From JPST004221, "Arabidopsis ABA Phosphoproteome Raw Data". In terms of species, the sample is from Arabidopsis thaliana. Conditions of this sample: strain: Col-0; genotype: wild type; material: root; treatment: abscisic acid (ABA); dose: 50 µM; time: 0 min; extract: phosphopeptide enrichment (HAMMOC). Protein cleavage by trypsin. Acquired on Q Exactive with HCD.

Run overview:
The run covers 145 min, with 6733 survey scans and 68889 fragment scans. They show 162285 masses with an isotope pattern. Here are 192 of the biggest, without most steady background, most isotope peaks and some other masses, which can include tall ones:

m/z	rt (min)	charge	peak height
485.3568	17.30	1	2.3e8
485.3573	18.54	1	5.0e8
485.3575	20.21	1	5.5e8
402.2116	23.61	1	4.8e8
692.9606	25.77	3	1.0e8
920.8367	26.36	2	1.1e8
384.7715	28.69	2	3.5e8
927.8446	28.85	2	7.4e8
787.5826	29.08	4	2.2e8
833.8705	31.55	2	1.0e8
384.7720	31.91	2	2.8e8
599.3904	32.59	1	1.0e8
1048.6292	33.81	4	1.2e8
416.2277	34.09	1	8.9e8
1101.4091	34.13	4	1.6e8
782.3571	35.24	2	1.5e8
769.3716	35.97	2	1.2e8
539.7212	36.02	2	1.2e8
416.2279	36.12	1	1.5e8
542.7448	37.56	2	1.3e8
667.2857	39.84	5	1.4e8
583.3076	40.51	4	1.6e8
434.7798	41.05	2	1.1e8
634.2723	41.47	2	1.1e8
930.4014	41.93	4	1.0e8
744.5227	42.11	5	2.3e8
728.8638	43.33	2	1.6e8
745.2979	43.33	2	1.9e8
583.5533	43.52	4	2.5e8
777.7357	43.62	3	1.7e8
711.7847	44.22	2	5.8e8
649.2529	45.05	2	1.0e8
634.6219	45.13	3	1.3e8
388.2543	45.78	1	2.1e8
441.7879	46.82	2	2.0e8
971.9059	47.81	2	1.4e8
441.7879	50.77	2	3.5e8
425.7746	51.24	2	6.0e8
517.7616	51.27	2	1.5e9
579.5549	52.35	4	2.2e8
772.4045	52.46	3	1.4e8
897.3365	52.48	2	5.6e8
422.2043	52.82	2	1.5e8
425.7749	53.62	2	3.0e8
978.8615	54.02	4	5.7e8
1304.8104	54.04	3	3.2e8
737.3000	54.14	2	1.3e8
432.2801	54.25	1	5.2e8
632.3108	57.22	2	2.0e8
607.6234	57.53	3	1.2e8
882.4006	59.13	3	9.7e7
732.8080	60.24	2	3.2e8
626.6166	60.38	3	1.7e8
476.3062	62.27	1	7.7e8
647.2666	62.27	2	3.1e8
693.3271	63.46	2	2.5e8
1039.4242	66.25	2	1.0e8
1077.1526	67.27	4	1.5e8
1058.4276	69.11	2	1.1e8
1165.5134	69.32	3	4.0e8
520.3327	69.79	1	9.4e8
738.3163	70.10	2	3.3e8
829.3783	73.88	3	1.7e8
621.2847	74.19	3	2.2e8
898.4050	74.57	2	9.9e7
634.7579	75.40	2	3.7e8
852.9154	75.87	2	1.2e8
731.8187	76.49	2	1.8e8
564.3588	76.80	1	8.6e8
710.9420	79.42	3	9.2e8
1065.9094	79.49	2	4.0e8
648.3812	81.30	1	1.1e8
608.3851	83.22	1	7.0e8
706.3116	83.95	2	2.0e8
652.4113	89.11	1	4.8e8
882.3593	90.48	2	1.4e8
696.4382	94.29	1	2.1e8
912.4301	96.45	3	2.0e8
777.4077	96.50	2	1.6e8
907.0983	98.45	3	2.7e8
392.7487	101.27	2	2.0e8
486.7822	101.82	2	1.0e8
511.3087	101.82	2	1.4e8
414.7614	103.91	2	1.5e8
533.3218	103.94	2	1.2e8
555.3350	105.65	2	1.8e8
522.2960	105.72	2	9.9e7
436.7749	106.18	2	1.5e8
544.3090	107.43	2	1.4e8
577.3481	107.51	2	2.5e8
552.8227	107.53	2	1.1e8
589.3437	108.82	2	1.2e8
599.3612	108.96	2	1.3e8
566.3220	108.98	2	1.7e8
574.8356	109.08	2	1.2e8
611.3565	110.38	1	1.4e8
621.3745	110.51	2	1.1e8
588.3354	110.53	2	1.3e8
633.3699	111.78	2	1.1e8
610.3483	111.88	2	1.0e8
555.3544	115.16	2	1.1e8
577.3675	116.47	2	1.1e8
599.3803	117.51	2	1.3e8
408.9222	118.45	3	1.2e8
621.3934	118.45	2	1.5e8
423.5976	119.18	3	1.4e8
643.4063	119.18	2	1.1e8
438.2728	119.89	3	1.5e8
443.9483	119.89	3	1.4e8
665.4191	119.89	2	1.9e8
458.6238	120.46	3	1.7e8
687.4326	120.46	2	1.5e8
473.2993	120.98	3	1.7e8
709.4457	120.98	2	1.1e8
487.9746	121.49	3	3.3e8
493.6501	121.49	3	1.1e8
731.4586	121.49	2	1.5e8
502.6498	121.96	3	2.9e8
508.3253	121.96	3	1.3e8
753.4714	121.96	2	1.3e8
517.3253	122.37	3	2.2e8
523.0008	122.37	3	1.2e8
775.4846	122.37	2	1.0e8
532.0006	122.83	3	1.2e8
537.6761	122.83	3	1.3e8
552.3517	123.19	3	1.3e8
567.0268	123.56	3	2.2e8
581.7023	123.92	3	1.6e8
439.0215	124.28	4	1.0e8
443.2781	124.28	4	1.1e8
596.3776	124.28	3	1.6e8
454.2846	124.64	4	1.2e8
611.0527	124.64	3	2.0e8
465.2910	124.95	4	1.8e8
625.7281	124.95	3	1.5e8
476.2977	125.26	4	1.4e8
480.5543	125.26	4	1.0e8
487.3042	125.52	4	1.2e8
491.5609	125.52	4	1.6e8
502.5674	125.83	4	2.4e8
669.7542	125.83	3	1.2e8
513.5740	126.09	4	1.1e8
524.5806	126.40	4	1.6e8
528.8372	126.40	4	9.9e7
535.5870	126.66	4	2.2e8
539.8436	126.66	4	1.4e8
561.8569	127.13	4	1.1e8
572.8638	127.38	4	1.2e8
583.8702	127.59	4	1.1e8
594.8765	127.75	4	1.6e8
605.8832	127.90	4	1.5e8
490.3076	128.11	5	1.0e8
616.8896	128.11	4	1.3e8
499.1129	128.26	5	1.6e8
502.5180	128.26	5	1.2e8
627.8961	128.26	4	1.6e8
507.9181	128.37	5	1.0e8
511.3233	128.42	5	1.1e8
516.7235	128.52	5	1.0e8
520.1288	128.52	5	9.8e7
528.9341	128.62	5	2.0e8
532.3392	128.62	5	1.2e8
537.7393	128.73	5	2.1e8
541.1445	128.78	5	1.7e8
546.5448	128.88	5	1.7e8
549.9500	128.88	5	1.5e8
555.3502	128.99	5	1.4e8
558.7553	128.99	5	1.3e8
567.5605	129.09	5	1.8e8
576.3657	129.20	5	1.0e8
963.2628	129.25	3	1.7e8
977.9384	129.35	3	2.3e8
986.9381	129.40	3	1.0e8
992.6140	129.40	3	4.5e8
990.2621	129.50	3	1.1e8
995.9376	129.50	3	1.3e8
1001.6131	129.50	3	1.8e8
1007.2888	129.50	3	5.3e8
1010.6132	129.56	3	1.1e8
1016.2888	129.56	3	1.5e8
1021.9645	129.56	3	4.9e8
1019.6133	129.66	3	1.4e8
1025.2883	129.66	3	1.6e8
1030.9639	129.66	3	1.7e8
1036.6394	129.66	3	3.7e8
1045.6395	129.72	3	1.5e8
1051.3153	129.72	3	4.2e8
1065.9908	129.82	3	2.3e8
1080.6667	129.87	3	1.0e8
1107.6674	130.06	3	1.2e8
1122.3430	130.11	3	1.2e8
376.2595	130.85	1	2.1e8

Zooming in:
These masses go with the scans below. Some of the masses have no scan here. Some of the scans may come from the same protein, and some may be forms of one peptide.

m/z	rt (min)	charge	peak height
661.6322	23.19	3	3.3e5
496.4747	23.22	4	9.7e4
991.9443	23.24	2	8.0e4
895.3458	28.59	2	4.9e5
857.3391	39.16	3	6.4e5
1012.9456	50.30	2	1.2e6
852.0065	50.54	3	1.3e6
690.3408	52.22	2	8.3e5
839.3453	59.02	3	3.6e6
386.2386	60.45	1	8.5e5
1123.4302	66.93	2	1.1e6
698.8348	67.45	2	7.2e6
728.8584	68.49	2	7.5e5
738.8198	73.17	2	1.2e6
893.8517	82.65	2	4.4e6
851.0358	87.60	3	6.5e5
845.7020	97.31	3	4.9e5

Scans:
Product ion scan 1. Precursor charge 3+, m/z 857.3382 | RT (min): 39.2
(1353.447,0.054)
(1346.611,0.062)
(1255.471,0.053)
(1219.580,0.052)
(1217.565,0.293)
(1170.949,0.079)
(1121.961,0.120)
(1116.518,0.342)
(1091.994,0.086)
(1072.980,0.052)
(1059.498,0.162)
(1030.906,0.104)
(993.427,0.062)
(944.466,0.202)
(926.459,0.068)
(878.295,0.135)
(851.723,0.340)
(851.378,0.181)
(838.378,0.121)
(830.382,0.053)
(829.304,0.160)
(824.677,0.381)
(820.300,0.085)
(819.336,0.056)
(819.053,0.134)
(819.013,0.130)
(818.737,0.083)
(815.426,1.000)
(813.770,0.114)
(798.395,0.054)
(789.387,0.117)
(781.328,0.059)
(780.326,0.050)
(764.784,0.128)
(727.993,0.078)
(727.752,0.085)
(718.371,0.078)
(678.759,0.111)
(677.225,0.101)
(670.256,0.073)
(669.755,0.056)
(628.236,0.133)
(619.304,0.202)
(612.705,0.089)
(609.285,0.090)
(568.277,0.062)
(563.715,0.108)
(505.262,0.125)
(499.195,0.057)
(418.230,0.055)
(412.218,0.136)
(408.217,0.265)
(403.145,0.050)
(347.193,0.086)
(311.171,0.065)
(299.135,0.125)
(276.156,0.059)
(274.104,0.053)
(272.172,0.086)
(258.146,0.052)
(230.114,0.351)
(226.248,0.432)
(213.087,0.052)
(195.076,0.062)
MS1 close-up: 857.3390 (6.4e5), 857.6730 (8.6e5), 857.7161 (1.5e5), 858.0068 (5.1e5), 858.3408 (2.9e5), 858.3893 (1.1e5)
Ions assigned:
  276.156 y2 +EK
  347.193 y3 +A
  418.230 y4 +A
  505.262 y5 +S
  619.304 y6 +N
  718.371 y7 +V
  815.426 y8 +P
  408.217 y8^2+
  944.466 y9 +E
  1059.498 y10 +D
  1116.518 y11 +G
  1217.565 y12 +T
  609.285 y12^2+
  1346.611 y13 +E
  1030.906 y18^2+
  1170.949 y20^2+ +S[Phospho]I
  230.114 b2 +TQ
  781.328 b6
  612.705 b9^2+ +S[Phospho]M[Oxidation]E
  1353.447 b10 +E
  677.225 b10^2+
  727.752 b11^2+ +T
  813.770 b13^2+ +GD
  878.295 b14^2+ +E
  258.146 y2-H2O
  798.395 y8-NH3
  926.459 y9-H2O
  1121.961 y20-H3PO4^2+
  213.087 b2-NH3
  299.135 b3-H3PO4
  412.218 b4-H3PO4
  499.195 b8-H3PO4^2+
  563.715 b9-H3PO4^2+
  1255.471 b10-H3PO4
  628.236 b10-H3PO4^2+
  678.759 b11-H3PO4^2+
  764.784 b13-H3PO4^2+
  829.304 b14-H3PO4^2+
  824.677 p-H3PO4^3+
  274.104 int(TGD)
  311.171 int(PVN)
  403.145 int(ETGD)
Leading candidate: TQS[Phospho]IDRS[Phospho]M[Oxidation]EETGDEPVNSAAEK
Conf.: 0.99
Source protein: Uncharacterized protein T15M6.22 (T15M6.22, Q9C6G1)

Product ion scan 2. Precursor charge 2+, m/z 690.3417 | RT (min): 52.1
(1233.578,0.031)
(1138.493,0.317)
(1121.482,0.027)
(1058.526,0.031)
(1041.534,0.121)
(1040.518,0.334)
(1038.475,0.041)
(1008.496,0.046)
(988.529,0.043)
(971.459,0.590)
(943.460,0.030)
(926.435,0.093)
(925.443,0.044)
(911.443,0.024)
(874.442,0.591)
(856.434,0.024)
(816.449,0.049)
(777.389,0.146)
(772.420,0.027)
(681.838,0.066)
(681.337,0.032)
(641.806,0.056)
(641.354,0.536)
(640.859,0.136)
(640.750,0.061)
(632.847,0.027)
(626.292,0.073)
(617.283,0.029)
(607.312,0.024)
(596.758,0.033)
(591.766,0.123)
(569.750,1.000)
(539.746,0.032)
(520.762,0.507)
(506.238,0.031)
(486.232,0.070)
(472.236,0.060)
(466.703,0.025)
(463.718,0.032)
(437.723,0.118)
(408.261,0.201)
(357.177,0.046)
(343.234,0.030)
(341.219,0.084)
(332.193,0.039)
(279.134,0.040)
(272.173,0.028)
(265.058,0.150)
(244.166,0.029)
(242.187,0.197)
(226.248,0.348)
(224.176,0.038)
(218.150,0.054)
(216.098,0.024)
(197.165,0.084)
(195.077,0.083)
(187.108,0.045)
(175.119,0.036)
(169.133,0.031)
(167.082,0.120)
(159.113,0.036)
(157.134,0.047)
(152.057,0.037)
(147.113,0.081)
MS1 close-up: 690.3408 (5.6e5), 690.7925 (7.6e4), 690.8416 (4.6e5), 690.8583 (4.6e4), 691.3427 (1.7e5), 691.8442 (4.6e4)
Ions assigned:
  147.113 y1 +K
  218.150 y2 +A
  332.193 y3 +N
  777.389 y7
  874.442 y8 +P
  437.723 y8^2+
  1138.493 y10 +PS[Phospho]
  569.750 y10^2+
  626.292 y11^2+ +I
  242.187 b2 +KI
  506.238 b4 +PS[Phospho]
  617.283 b11^2+
  856.434 y8-H2O
  943.460 y9-H3PO4
  472.236 y9-H3PO4^2+
  1040.518 y10-H3PO4
  520.762 y10-H3PO4^2+
  224.176 b2-H2O
  408.261 b4-H3PO4
  641.354 p-H3PO4^2+
  681.337 p-H2O^2+
  265.058 int(PS[Phospho])
Leading candidate: KIPS[Phospho]PPNSFNAK
Conf.: 0.99
Source protein: Probable serine/threonine-protein kinase SIS8 (SIS8, Q9C9U5)

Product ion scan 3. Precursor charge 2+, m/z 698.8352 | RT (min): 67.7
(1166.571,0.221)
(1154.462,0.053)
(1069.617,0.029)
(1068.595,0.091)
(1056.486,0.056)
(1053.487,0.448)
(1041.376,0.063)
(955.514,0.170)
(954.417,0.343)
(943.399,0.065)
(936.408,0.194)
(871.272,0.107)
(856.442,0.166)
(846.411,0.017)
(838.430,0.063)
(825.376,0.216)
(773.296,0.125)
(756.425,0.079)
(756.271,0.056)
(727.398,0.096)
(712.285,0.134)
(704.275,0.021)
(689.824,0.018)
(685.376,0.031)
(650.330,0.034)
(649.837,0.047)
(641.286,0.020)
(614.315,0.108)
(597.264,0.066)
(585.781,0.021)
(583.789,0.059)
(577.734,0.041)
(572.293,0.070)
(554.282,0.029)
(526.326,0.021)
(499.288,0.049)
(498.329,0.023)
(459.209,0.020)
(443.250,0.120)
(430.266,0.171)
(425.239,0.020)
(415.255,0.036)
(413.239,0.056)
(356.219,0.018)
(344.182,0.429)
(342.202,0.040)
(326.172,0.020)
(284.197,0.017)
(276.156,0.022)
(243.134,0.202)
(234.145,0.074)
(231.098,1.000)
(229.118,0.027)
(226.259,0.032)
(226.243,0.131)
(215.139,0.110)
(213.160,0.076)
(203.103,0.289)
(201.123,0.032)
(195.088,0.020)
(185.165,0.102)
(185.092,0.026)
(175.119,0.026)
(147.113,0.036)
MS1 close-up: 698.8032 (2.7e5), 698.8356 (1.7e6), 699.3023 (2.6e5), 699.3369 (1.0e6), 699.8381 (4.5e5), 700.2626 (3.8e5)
Ions assigned:
  147.113 y1 +K
  234.145 y2 +S
  430.266 y4 +PV
  597.264 y5 +S[Phospho]
  712.285 y6 +D
  825.376 y7 +L
  954.417 y8 +E
  1053.487 y9 +V
  1166.571 y10 +I
  583.789 y10^2+
  231.098 b2 +TE
  344.182 b3 +I
  443.250 b4 +V
  572.293 b5 +E
  685.376 b6 +L
  413.239 y4-NH3
  499.288 y5-H3PO4
  614.315 y6-H3PO4
  727.398 y7-H3PO4
  856.442 y8-H3PO4
  936.408 y8-H2O
  955.514 y9-H3PO4
  1068.595 y10-H3PO4
  326.172 b3-H2O
  425.239 b4-H2O
  554.282 b5-H2O
  203.103 a2
  415.255 a4
  689.824 p-H2O^2+
  185.165 int(IV-CO)
  201.123 int(VE-CO)
  213.160 int(IV)
  215.139 int(EI-CO)
  229.118 int(VE)
  243.134 int(EI)
  342.202 int(EIV)
Leading candidate: TEIVELDS[Phospho]PVSK
Conf.: 0.99
Source protein: Uncharacterized protein T15M6.22 (T15M6.22, Q9C6G1)

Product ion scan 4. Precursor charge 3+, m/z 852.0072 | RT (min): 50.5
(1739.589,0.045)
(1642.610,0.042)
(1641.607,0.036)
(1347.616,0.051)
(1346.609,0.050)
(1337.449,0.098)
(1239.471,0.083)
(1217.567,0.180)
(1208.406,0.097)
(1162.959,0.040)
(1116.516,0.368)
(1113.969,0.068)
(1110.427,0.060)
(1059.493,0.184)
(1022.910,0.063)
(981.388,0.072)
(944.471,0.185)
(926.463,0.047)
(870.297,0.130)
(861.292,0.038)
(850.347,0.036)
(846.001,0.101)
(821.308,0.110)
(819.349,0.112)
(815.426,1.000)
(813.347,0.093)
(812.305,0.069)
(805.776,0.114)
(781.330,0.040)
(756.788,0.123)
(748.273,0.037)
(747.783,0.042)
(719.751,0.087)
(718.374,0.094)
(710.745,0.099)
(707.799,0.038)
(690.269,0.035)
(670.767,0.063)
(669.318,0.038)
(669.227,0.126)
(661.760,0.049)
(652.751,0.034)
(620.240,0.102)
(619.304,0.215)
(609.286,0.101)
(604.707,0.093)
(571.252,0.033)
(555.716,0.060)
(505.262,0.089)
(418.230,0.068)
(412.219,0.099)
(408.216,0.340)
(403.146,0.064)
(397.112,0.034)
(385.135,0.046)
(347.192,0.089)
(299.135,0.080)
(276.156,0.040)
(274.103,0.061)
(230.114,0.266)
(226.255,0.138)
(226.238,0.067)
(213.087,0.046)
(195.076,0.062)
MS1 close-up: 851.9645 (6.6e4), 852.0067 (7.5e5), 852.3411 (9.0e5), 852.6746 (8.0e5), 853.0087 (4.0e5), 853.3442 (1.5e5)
Compared with scan 1, this peptide measures about 15.99 Da lighter. The peaks in common include that scan's y8, y8^2+, y9, y10, y11, y12, y12^2+ and y13. Shifted by that mass, divided by the ion's charge: scan 1's b9^2+ to 604.707, b10 to 1337.449, b10^2+ to 669.227, b11^2+ to 719.751, b13^2+ to 805.776.
Ions assigned:
  276.156 y2 +EK
  347.192 y3 +A
  418.230 y4 +A
  505.262 y5 +S
  619.304 y6 +N
  718.374 y7 +V
  815.426 y8 +P
  408.216 y8^2+
  944.471 y9 +E
  1059.493 y10 +D
  1116.516 y11 +G
  1217.567 y12 +T
  609.286 y12^2+
  1346.609 y13 +E
  1022.910 y18^2+
  1162.959 y20^2+ +S[Phospho]I
  230.114 b2 +TQ
  397.112 b3 +S[Phospho]
  781.330 b6 +IDR
  1208.406 b9 +S[Phospho]ME
  604.707 b9^2+
  1337.449 b10 +E
  669.227 b10^2+
  719.751 b11^2+ +T
  805.776 b13^2+ +GD
  1739.589 b14 +E
  870.297 b14^2+
  926.463 y9-H2O
  1113.969 y20-H3PO4^2+
  213.087 b2-NH3
  299.135 b3-H3PO4
  412.219 b4-H3PO4
  850.347 b7-H3PO4
  981.388 b8-H3PO4
  1110.427 b9-H3PO4
  555.716 b9-H3PO4^2+
  1239.471 b10-H3PO4
  620.240 b10-H3PO4^2+
  670.767 b11-H3PO4^2+
  710.745 b11-H2O^2+
  756.788 b13-H3PO4^2+
  1641.607 b14-H3PO4
  821.308 b14-H3PO4^2+
  861.292 b14-H2O^2+
  819.349 p-H3PO4^3+
  846.001 p-H2O^3+
  274.103 int(TGD)
  403.146 int(ETGD)
  1347.616 y13 isotope
  1642.610 b14-H3PO4 isotope
Leading candidate: TQS[Phospho]IDRS[Phospho]MEETGDEPVNSAAEK
Conf.: 0.99
Source protein: Uncharacterized protein T15M6.22 (T15M6.22, Q9C6G1)

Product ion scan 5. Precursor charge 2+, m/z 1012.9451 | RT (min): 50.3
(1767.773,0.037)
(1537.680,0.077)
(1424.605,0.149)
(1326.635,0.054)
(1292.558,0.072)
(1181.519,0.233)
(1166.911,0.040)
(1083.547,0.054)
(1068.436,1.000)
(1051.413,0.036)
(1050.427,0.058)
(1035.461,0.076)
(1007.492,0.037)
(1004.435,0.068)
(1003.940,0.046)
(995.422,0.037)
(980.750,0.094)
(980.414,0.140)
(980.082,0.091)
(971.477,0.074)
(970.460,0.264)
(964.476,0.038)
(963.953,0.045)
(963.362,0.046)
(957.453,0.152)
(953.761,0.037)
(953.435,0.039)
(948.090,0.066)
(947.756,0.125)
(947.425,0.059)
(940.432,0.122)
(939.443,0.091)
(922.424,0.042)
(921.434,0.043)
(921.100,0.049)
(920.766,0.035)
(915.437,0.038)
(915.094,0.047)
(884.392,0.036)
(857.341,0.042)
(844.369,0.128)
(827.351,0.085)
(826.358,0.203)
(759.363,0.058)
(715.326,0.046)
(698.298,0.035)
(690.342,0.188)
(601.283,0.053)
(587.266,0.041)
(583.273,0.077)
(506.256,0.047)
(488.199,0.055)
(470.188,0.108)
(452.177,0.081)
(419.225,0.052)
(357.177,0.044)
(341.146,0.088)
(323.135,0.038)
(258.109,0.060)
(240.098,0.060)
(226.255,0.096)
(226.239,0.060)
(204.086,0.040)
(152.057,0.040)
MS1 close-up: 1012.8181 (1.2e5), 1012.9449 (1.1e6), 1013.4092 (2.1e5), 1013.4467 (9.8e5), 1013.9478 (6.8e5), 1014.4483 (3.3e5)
Ions assigned:
  419.225 y4
  506.256 y5 +S
  690.342 y7 +PS
  857.341 y8 +S[Phospho]
  1068.436 y10 +PN
  1181.519 y11 +L
  1424.605 y13 +NE
  1537.680 y14 +L
  1767.773 y16 +TE
  884.392 y16^2+
  258.109 b2 +EQ
  488.199 b4 +TE
  601.283 b5 +L
  715.326 b6 +N
  844.369 b7 +E
  957.453 b8 +L
  759.363 y8-H3PO4
  970.460 y10-H3PO4
  1050.427 y10-H2O
  1051.413 y10-NH3
  1083.547 y11-H3PO4
  1292.558 y12-H2O
  1326.635 y13-H3PO4
  240.098 b2-H2O
  341.146 b3-H2O
  470.188 b4-H2O
  583.273 b5-H2O
  698.298 b6-NH3
  826.358 b7-H2O
  939.443 b8-H2O
  940.432 b8-NH3
  963.953 p-H3PO4^2+
  1003.940 p-H2O^2+
  1004.435 p-NH3^2+
  357.177 int(ELN)
Leading candidate: EQTELNELPNS[Phospho]PSSSGQK
Conf.: 0.99
Source protein: WW domain-containing protein (Q9LHL0)

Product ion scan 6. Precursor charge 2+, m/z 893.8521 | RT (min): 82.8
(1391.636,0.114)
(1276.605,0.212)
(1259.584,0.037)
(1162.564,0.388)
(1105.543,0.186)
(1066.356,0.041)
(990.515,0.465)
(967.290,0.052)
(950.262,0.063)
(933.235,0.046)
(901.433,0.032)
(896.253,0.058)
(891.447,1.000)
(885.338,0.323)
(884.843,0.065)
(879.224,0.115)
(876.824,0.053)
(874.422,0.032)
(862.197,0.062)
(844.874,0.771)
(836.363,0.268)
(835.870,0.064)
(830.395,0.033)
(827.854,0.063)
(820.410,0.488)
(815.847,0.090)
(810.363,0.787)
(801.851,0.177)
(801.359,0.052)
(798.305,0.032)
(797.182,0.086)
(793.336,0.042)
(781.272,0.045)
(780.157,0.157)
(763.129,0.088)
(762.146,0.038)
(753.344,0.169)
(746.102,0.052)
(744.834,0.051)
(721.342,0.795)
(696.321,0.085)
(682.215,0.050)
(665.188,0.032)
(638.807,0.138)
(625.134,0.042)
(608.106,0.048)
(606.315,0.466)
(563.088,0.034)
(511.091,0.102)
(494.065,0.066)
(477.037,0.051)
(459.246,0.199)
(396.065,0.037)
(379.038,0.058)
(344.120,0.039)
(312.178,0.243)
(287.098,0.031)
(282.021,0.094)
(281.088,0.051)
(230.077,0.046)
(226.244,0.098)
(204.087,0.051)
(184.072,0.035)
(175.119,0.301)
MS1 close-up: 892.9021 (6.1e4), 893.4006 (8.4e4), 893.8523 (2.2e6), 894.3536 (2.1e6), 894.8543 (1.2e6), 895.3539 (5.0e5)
Ions assigned: -
Leading candidate: none found

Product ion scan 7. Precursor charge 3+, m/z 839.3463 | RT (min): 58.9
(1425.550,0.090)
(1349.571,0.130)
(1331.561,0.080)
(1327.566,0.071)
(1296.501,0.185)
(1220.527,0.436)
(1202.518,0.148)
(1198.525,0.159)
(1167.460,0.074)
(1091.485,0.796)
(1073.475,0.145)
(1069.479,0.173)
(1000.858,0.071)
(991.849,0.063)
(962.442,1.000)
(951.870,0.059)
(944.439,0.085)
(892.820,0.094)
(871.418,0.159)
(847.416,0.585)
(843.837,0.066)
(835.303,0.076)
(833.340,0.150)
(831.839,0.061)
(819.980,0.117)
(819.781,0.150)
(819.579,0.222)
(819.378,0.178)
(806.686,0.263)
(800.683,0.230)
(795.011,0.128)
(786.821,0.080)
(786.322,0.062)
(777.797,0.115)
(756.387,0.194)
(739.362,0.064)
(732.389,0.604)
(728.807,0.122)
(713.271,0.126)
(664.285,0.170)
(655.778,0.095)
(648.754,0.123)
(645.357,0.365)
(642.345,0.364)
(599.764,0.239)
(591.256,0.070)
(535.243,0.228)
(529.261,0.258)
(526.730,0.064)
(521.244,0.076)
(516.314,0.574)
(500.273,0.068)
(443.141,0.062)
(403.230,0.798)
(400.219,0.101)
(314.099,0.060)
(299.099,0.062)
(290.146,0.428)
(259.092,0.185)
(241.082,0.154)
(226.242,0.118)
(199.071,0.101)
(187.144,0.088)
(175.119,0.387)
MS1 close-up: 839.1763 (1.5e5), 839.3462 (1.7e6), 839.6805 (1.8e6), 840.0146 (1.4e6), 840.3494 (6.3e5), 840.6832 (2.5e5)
Ions assigned:
  175.119 y1 +R
  290.146 y2 +D
  403.230 y3 +L
  516.314 y4 +I
  645.357 y5 +E
  732.389 y6 +S
  847.416 y7 +D
  962.442 y8 +D
  1091.485 y9 +E
  1220.527 y10 +E
  1349.571 y11 +E
  400.219 b4
  529.261 b5 +E
  642.345 b6 +L
  756.387 b7 +N
  871.418 b8 +D
  1167.460 b10 +S[Phospho]E
  1296.501 b11 +E
  648.754 b11^2+
  1425.550 b12 +E
  713.271 b12^2+
  777.797 b13^2+ +E
  835.303 b14^2+ +D
  892.820 b15^2+ +D
  1000.858 b17^2+ +SE
  944.439 y8-H2O
  1073.475 y9-H2O
  1202.518 y10-H2O
  1331.561 y11-H2O
  831.839 y14-H3PO4^2+
  739.362 b7-NH3
  1069.479 b10-H3PO4
  535.243 b10-H3PO4^2+
  1198.525 b11-H3PO4
  599.764 b11-H3PO4^2+
  1327.566 b12-H3PO4
  664.285 b12-H3PO4^2+
  728.807 b13-H3PO4^2+
  786.322 b14-H3PO4^2+
  843.837 b15-H3PO4^2+
  951.870 b17-H3PO4^2+
  991.849 b17-H2O^2+
  806.686 p-H3PO4^3+
  833.340 p-H2O^3+
  241.082 int(EE-H2O)
  259.092 int(EE)
  500.273 int(KEEL)
  786.821 b14-H3PO4^2+ isotope
Leading candidate: AAKEELNDS[Phospho]EEEEDDSEILDR
Conf.: 0.99
Source protein: WW domain-containing protein (Q9LHL0)

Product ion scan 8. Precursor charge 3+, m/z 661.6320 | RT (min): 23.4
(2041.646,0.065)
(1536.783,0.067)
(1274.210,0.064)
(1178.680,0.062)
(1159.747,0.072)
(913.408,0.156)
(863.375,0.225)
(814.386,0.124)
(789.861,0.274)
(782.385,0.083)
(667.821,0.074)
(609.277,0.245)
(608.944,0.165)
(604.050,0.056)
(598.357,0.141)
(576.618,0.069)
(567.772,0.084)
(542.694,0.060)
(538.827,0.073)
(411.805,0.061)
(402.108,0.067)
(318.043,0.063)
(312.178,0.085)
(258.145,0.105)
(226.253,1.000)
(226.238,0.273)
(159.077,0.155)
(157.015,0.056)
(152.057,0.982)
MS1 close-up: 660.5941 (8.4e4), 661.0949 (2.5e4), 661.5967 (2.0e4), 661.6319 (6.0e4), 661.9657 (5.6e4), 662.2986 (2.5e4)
Ions assigned:
  598.357 y5
  667.821 y11^2+
  789.861 y13^2+ +DE
  863.375 y14^2+ +M[Oxidation]
  608.944 y15^3+ +V
  159.077 b2 +SA
  258.145 b3 +V
  814.386 y14-H3PO4^2+
  609.277 y15^3+ isotope
Leading candidate: SAVM[Oxidation]DEPETNKS[Phospho]PPKEK
Conf.: 0.85
Next best: anything else - 0.15
Source protein: WW domain-containing protein (Q9LHL0)

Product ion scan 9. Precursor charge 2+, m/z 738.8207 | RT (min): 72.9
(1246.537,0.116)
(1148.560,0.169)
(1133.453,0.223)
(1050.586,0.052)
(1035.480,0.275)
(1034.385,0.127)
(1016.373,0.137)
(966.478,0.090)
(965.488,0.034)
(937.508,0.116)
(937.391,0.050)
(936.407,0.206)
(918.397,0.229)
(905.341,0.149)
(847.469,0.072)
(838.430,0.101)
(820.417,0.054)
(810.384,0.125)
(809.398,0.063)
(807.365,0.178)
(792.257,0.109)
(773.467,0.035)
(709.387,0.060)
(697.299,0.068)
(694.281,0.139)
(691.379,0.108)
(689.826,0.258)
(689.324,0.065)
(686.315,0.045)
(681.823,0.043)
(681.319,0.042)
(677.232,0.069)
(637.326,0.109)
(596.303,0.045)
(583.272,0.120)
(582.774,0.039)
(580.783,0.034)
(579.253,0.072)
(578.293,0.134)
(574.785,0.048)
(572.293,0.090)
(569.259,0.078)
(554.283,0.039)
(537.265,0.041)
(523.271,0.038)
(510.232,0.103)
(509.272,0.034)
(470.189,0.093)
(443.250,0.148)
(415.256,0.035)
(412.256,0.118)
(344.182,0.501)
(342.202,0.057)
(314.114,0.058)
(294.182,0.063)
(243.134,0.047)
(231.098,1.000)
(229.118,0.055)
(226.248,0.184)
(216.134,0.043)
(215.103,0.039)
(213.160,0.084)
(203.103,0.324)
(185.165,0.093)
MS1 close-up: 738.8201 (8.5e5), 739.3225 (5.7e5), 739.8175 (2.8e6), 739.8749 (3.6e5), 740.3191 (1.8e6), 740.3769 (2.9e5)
Against scan 3, this peptide measures about 79.97 Da heavier. Shared peaks include that scan's b2, b3, b4 and b5. Moved by the same mass: scan 3's y2 to 314.114, y4 to 510.232, y5 to 677.232, y6 to 792.257, y7 to 905.341.
Ions assigned:
  314.114 y2 +S[Phospho]K
  510.232 y4 +PV
  677.232 y5 +S[Phospho]
  792.257 y6 +D
  905.341 y7 +L
  1034.385 y8 +E
  1133.453 y9 +V
  1246.537 y10 +I
  231.098 b2 +TE
  344.182 b3 +I
  443.250 b4 +V
  572.293 b5 +E
  216.134 y2-H3PO4
  412.256 y4-H3PO4
  579.253 y5-H3PO4
  694.281 y6-H3PO4
  807.365 y7-H3PO4
  936.407 y8-H3PO4
  1016.373 y8-H2O
  1035.480 y9-H3PO4
  1148.560 y10-H3PO4
  574.785 y10-H3PO4^2+
  554.283 b5-H2O
  966.478 b9-H3PO4
  203.103 a2
  415.256 a4
  689.826 p-H3PO4^2+
  185.165 int(IV-CO)
  213.160 int(IV)
  229.118 int(VE)
  243.134 int(EI)
  342.202 int(EIV)
Leading candidate: TEIVELDS[Phospho]PVS[Phospho]K
Conf.: 0.99
Source protein: Uncharacterized protein T15M6.22 (T15M6.22, Q9C6G1)

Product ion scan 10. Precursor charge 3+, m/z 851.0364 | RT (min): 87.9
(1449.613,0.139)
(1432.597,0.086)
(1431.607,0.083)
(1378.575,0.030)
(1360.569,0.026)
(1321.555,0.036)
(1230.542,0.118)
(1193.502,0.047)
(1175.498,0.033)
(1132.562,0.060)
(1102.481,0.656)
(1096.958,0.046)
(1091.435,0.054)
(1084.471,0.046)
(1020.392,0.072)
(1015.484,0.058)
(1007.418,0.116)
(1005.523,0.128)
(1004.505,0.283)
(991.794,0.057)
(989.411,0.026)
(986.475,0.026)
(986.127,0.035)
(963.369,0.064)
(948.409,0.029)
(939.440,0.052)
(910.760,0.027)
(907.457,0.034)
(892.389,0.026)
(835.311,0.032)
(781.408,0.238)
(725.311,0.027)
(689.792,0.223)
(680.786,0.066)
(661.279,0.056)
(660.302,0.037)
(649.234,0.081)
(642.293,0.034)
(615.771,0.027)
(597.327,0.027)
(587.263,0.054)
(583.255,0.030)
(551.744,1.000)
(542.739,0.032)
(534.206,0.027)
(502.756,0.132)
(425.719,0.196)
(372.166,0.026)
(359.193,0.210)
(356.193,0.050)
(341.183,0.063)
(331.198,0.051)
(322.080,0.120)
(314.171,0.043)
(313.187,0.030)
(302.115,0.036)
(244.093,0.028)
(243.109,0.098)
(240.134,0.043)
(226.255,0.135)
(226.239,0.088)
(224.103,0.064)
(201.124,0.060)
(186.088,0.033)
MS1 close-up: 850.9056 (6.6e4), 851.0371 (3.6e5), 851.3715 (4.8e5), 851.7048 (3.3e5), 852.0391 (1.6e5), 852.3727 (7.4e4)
Ions assigned:
  597.327 y5
  781.408 y7 +PS
  948.409 y8 +S[Phospho]
  1102.481 y10 +PG
  551.744 y10^2+
  587.263 y11^2+ +A
  1230.542 y12 +G
  615.771 y12^2+
  1096.958 y20^2+
  201.124 b2 +LS
  359.193 b4 +GT
  660.302 b7 +PGM[Oxidation]
  892.389 b9 +TM
  1007.418 b10 +D
  1193.502 b11 +W
  1321.555 b12 +Q
  1378.575 b13 +G
  1449.613 b14 +A
  425.719 y8-H3PO4^2+
  907.457 y9-H3PO4
  1004.505 y10-H3PO4
  1084.471 y10-H2O
  502.756 y10-H3PO4^2+
  542.739 y10-H2O^2+
  1132.562 y12-H3PO4
  240.134 b3-H2O
  341.183 b4-H2O
  642.293 b7-H2O
  989.411 b10-H2O
  1360.569 b13-H2O
  1431.607 b14-H2O
  1432.597 b14-NH3
  331.198 a4
  186.088 int(QG)
  302.115 int(DW)
  322.080 int(PGS[Phospho])
  372.166 int(WQG)
  534.206 int(TMDW)
  649.234 int(PGM[Oxidation]TMD)
Leading candidate: LSGTPGM[Oxidation]TMDWQGAPGS[Phospho]PSSYTVK
Conf.: 0.98
Source protein: KH domain-containing protein At2g38610 (At2g38610, Q9ZVI3)

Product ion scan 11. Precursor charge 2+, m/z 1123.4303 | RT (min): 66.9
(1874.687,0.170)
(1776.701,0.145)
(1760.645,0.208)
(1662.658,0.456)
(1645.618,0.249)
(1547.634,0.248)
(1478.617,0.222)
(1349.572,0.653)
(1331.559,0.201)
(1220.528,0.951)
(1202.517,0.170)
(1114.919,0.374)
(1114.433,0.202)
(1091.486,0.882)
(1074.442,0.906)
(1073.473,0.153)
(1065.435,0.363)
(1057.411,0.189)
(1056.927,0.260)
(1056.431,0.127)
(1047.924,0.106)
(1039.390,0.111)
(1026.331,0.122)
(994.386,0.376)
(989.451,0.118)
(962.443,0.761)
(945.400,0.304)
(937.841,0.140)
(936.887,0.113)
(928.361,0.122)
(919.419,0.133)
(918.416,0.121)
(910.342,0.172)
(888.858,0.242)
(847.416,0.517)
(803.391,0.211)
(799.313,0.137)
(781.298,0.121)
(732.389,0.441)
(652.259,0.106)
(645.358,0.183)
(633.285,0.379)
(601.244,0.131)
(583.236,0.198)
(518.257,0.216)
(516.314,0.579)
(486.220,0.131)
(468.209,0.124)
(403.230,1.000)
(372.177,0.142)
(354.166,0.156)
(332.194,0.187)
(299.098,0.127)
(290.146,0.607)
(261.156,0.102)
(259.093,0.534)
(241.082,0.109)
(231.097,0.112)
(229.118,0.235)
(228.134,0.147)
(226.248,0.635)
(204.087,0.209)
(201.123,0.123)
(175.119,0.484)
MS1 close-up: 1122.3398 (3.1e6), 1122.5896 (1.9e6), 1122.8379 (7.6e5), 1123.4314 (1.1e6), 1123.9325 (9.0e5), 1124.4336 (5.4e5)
Relative to scan 7, the neutral mass is about 270.17 Da lighter. Shared peaks include that scan's y4, y5, y6, y7, y8, y9, y10 and y11. Shifted by that mass: scan 7's b5 to 259.093 (b2 here), b6 to 372.177 (b3 here), b7 to 486.220 (b4 here), b8 to 601.244 (b5 here), b11 to 1026.331 (b8 here).
Ions assigned:
  175.119 y1 +R
  290.146 y2 +D
  403.230 y3 +L
  516.314 y4 +I
  645.358 y5 +E
  732.389 y6 +S
  847.416 y7 +D
  962.443 y8 +D
  1091.486 y9 +E
  1220.528 y10 +E
  1349.572 y11 +E
  1478.617 y12 +E
  1645.618 y13 +S[Phospho]
  1760.645 y14 +D
  1874.687 y15 +N
  937.841 y15^2+
  994.386 y16^2+ +L
  259.093 b2 +EE
  372.177 b3 +L
  486.220 b4 +N
  601.244 b5 +D
  1026.331 b8 +S[Phospho]EE
  1073.473 y9-H2O
  1202.517 y10-H2O
  1331.559 y11-H2O
  1547.634 y13-H3PO4
  1662.658 y14-H3PO4
  1776.701 y15-H3PO4
  888.858 y15-H3PO4^2+
  241.082 b2-H2O
  354.166 b3-H2O
  468.209 b4-H2O
  583.236 b5-H2O
  799.313 b7-H3PO4
  928.361 b8-H3PO4
  231.097 a2
  1074.442 p-H3PO4^2+
  1114.433 p-H2O^2+
  1114.919 p-NH3^2+
  201.123 int(LD-CO)
  228.134 int(LN)
  229.118 int(LD)
Leading candidate: EELNDS[Phospho]EEEEDDSEILDR
Conf.: 0.99
Source protein: WW domain-containing protein (Q9LHL0)

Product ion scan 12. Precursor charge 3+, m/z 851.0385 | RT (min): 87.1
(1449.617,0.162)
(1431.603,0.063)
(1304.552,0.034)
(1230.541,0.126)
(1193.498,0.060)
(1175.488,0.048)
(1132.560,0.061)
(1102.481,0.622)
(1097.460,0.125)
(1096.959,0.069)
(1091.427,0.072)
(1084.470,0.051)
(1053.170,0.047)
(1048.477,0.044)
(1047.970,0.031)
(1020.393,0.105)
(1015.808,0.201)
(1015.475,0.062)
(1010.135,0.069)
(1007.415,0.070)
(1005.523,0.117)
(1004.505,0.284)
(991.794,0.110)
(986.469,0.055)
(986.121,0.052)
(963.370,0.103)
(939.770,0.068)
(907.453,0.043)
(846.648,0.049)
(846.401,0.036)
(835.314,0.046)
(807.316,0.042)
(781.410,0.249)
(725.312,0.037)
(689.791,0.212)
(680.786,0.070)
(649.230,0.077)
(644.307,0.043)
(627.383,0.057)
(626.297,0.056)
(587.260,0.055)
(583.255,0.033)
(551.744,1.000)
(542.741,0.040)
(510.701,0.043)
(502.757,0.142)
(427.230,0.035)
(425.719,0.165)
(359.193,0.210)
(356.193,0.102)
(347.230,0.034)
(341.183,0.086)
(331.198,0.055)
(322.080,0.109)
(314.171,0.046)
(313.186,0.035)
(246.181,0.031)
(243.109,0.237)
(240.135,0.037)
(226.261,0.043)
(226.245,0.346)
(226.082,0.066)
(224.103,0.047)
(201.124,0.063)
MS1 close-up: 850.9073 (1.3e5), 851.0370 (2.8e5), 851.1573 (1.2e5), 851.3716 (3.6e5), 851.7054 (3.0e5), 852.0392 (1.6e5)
Same precursor as scan 10. A modification may sit on another residue here, which would move the fragments between the two sites. Shared peaks include scan 10's b11, b14, y7, y10, y10^2+, y11^2+, y12 and y20^2+.
Ions assigned:
  246.181 y2 +VK
  347.230 y3 +T
  781.410 y7
  1102.481 y10 +PGS[Phospho]
  551.744 y10^2+
  587.260 y11^2+ +A
  1230.541 y12 +G
  1096.959 y20^2+
  201.124 b2 +LS
  359.193 b4 +GT
  644.307 b7 +PGM
  1007.415 b10 +TM[Oxidation]D
  1193.498 b11 +W
  1449.617 b14 +QGA
  425.719 y8-H3PO4^2+
  907.453 y9-H3PO4
  1004.505 y10-H3PO4
  1084.470 y10-H2O
  502.757 y10-H3PO4^2+
  542.741 y10-H2O^2+
  1132.560 y12-H3PO4
  1047.970 y20-H3PO4^2+
  240.135 b3-H2O
  341.183 b4-H2O
  626.297 b7-H2O
  1175.488 b11-H2O
  1431.603 b14-H2O
  331.198 a4
  322.080 int(PGS[Phospho])
  649.230 int(PGMTM[Oxidation]D)
  1048.477 y20-H3PO4^2+ isotope
  1097.460 y20^2+ isotope
Leading candidate: LSGTPGMTM[Oxidation]DWQGAPGS[Phospho]PSSYTVK
Conf.: 0.95
Source protein: KH domain-containing protein At2g38610 (At2g38610, Q9ZVI3)

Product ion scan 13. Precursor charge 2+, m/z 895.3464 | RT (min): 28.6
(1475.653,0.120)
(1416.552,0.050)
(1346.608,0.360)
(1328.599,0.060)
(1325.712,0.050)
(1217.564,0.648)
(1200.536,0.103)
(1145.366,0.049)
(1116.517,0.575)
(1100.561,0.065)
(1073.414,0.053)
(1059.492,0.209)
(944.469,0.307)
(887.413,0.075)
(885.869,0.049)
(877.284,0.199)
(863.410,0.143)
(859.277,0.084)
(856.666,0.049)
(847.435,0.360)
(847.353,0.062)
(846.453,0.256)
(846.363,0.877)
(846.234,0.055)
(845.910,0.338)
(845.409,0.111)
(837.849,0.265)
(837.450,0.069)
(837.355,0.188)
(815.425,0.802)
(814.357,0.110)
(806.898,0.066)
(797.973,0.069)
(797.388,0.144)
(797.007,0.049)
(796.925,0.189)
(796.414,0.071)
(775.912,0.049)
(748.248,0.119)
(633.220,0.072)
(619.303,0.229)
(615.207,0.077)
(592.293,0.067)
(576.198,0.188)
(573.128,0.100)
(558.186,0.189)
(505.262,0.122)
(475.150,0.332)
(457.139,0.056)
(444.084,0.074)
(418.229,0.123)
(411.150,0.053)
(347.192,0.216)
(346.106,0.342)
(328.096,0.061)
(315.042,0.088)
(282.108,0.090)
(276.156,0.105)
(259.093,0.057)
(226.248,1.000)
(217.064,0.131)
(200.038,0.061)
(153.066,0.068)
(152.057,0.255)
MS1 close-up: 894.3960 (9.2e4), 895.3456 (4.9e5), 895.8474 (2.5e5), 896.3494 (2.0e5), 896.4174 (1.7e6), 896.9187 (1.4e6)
Relative to scan 1, the neutral mass is about 780.31 Da lighter. The peaks in common include scan 1's y5, y6, y8, y9, y10, y11, y12 and y13. Shifted by that mass: that scan's b10 to 573.128 (b4 here).
Ions assigned:
  276.156 y2 +EK
  347.192 y3 +A
  418.229 y4 +A
  505.262 y5 +S
  619.303 y6 +N
  815.425 y8 +PV
  944.469 y9 +E
  1059.492 y10 +D
  1116.517 y11 +G
  1217.564 y12 +T
  1346.608 y13 +E
  1475.653 y14 +E
  315.042 b2 +S[Phospho]M[Oxidation]
  444.084 b3 +E
  573.128 b4 +E
  1200.536 y12-NH3
  1328.599 y13-H2O
  217.064 b2-H3PO4
  346.106 b3-H3PO4
  475.150 b4-H3PO4
  576.198 b5-H3PO4
  633.220 b6-H3PO4
  748.248 b7-H3PO4
  877.284 b8-H3PO4
  1073.414 b10-H3PO4
  1416.552 b14-H3PO4
  846.363 p-H3PO4^2+
  259.093 int(EE)
Leading candidate: S[Phospho]M[Oxidation]EETGDEPVNSAAEK
Conf.: 0.99
Source protein: Uncharacterized protein T15M6.22 (T15M6.22, Q9C6G1)

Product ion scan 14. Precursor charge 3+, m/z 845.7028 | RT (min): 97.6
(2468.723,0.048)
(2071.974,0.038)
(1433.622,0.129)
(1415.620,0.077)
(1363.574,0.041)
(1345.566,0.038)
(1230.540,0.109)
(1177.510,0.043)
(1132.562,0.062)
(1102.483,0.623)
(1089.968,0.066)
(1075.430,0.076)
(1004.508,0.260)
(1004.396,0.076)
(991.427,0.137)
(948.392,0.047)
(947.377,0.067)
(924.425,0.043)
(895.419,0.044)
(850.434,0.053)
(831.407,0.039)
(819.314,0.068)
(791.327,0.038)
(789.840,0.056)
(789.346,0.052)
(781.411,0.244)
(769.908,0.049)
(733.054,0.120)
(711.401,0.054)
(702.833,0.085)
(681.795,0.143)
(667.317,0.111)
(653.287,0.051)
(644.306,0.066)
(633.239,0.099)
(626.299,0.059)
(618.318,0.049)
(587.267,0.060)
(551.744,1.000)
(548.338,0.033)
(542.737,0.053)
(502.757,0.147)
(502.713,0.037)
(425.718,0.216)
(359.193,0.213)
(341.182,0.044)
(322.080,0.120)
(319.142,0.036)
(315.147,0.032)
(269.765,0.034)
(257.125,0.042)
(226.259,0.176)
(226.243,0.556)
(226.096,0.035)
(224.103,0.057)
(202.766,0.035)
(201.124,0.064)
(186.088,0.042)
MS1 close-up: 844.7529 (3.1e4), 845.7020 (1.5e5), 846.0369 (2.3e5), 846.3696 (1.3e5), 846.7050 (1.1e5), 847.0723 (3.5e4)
Relative to scan 10, the neutral mass is about 16.00 Da lighter. Recurring here: that scan's b2, b4, y7, y10, y10^2+, y11^2+ and y12. Shifted by that mass: that scan's b7 to 644.306, b10 to 991.427, b11 to 1177.510, b14 to 1433.622.
Ions assigned:
  781.411 y7
  1102.483 y10 +PGS[Phospho]
  551.744 y10^2+
  587.267 y11^2+ +A
  1230.540 y12 +G
  201.124 b2 +LS
  359.193 b4 +GT
  644.306 b7 +PGM
  991.427 b10 +TMD
  1177.510 b11 +W
  1433.622 b14 +QGA
  850.434 y8-H3PO4
  425.718 y8-H3PO4^2+
  1004.508 y10-H3PO4
  502.757 y10-H3PO4^2+
  542.737 y10-H2O^2+
  1132.562 y12-H3PO4
  341.182 b4-H2O
  626.299 b7-H2O
  1345.566 b13-NH3
  1415.620 b14-H2O
  186.088 int(QG)
  257.125 int(QGA)
  315.147 int(WQ)
  322.080 int(PGS[Phospho])
  633.239 int(PGMTMD)
Leading candidate: LSGTPGMTMDWQGAPGS[Phospho]PSSYTVK
Conf.: 0.90
Source protein: KH domain-containing protein At2g38610 (At2g38610, Q9ZVI3)

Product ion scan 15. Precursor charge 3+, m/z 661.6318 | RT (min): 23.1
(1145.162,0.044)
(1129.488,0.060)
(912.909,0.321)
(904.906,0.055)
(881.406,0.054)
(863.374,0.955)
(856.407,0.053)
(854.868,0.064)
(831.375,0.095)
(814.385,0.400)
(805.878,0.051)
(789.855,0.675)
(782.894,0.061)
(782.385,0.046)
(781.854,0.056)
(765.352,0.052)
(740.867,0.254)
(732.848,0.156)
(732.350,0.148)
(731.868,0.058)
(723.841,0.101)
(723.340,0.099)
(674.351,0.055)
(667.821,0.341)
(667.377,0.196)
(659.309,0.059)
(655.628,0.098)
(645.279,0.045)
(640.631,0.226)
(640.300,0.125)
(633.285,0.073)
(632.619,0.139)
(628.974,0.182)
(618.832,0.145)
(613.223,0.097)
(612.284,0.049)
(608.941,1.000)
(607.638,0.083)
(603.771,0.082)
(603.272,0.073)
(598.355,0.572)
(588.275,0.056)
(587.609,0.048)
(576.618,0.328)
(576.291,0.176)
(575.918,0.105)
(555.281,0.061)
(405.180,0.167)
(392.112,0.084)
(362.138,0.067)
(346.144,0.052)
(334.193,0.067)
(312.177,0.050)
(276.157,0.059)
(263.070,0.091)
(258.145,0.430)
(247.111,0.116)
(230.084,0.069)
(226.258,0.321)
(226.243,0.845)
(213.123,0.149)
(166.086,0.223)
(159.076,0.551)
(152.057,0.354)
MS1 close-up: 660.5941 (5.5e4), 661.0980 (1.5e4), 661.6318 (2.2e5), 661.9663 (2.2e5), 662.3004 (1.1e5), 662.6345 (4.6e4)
Same precursor as scan 8 and at about the same time. Shared peaks include that scan's b2, b3, y5, y11^2+, y13^2+, y14^2+ and y15^3+.
Ions assigned:
  276.157 y2 +EK
  598.355 y5 +PPK
  765.352 y6 +S[Phospho]
  667.821 y11^2+
  789.855 y13^2+ +DE
  863.374 y14^2+ +M[Oxidation]
  575.918 y14^3+
  912.909 y15^2+ +V
  608.941 y15^3+
  632.619 y16^3+ +A
  159.076 b2 +SA
  258.145 b3 +V
  405.180 b4 +M[Oxidation]
  667.377 y6-H3PO4
  334.193 y6-H3PO4^2+
  618.832 y11-H3PO4^2+
  659.309 y11-NH3^2+
  723.340 y12-H2O^2+
  740.867 y13-H3PO4^2+
  814.385 y14-H3PO4^2+
  831.375 y14-CH4SO^2+
  854.868 y14-NH3^2+
  628.974 p-H3PO4^3+
  640.300 p-CH4SO^3+
  655.628 p-H2O^3+
  247.111 int(VM[Oxidation])
  263.070 int(M[Oxidation]D)
  362.138 int(VM[Oxidation]D)
  392.112 int(M[Oxidation]DE)
  640.631 p-CH4SO^3+ isotope
  723.841 y12-H2O^2+ isotope
Leading candidate: SAVM[Oxidation]DEPETNKS[Phospho]PPKEK
Conf.: 0.99
Source protein: WW domain-containing protein (Q9LHL0)

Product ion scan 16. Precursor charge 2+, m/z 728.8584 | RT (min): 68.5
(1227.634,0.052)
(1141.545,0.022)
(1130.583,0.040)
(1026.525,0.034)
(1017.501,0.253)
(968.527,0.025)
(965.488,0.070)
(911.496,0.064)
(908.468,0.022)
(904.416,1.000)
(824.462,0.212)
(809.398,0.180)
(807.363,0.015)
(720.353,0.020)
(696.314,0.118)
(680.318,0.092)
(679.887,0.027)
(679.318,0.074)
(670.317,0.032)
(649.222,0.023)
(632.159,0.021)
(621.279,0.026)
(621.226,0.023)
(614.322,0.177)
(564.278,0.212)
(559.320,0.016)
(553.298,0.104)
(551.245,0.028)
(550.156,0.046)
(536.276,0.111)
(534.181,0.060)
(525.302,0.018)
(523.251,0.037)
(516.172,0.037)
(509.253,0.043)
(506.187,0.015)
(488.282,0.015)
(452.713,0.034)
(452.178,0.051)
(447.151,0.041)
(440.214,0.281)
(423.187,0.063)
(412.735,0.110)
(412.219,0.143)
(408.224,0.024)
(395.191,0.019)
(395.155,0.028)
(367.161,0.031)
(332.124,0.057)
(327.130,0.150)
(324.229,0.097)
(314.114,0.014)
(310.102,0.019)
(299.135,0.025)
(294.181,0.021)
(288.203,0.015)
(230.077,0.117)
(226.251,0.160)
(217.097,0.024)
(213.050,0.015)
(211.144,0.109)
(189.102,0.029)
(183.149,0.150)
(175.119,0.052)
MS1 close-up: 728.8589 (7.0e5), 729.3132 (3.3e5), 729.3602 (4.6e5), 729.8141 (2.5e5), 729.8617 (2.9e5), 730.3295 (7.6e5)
Ions assigned:
  175.119 y1 +R
  564.278 y4 +PYE
  807.363 y6 +QD
  904.416 y7 +P
  452.713 y7^2+
  1017.501 y8 +L
  509.253 y8^2+
  1130.583 y9 +I
  1227.634 y10 +P
  614.322 y10^2+
  230.077 b2 +DN
  327.130 b3 +P
  440.214 b4 +I
  553.298 b5 +L
  213.050 b2-NH3
  310.102 b3-NH3
  423.187 b4-NH3
  536.276 b5-NH3
  299.135 a3
  412.219 a4
  525.302 a5
  183.149 int(PI-CO)
  211.144 int(PI)
  324.229 int(PIL)
Leading candidate: DNPILPQDPYER
Conf.: 0.99
Source protein: Glutathione S-transferase U7 (GSTU7, Q9ZW24)

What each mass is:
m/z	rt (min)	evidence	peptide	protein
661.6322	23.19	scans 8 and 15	SAVM[Oxidation]DEPETNKS[Phospho]PPKEK	WW domain-containing protein (Q9LHL0)
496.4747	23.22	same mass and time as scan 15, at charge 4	SAVM[Oxidation]DEPETNKS[Phospho]PPKEK	WW domain-containing protein (Q9LHL0)
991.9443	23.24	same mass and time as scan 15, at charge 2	SAVM[Oxidation]DEPETNKS[Phospho]PPKEK	WW domain-containing protein (Q9LHL0)
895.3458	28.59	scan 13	S[Phospho]M[Oxidation]EETGDEPVNSAAEK	T15M6.22
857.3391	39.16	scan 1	TQS[Phospho]IDRS[Phospho]M[Oxidation]EETGDEPVNSAAEK	T15M6.22
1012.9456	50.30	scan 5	EQTELNELPNS[Phospho]PSSSGQK	WW domain-containing protein (Q9LHL0)
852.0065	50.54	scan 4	TQS[Phospho]IDRS[Phospho]MEETGDEPVNSAAEK	T15M6.22
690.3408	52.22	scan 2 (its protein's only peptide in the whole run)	KIPS[Phospho]PPNSFNAK	SIS8 (rests on one peptide)
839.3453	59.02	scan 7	AAKEELNDS[Phospho]EEEEDDSEILDR	WW domain-containing protein (Q9LHL0)
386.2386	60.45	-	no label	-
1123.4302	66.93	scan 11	EELNDS[Phospho]EEEEDDSEILDR	WW domain-containing protein (Q9LHL0)
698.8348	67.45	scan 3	TEIVELDS[Phospho]PVSK	T15M6.22
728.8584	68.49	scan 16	DNPILPQDPYER	GSTU7
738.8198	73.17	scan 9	TEIVELDS[Phospho]PVS[Phospho]K	T15M6.22
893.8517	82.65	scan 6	no label	-
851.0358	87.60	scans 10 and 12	LSGTPGM[Oxidation]TMDWQGAPGS[Phospho]PSSYTVK	At2g38610
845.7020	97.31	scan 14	LSGTPGMTMDWQGAPGS[Phospho]PSSYTVK	At2g38610

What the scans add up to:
- Scans 1, 3, 4, 9 and 13: 3 peptides of Uncharacterized protein T15M6.22 (T15M6.22, Q9C6G1). These scans cover residues 409-420 and 453-474 of its 769 residues.
- Scans 5, 7, 8, 11 and 15: 4 peptides of WW domain-containing protein (Q9LHL0). These scans cover residues 43-60, 408-424 and 789-809 of its 907 residues.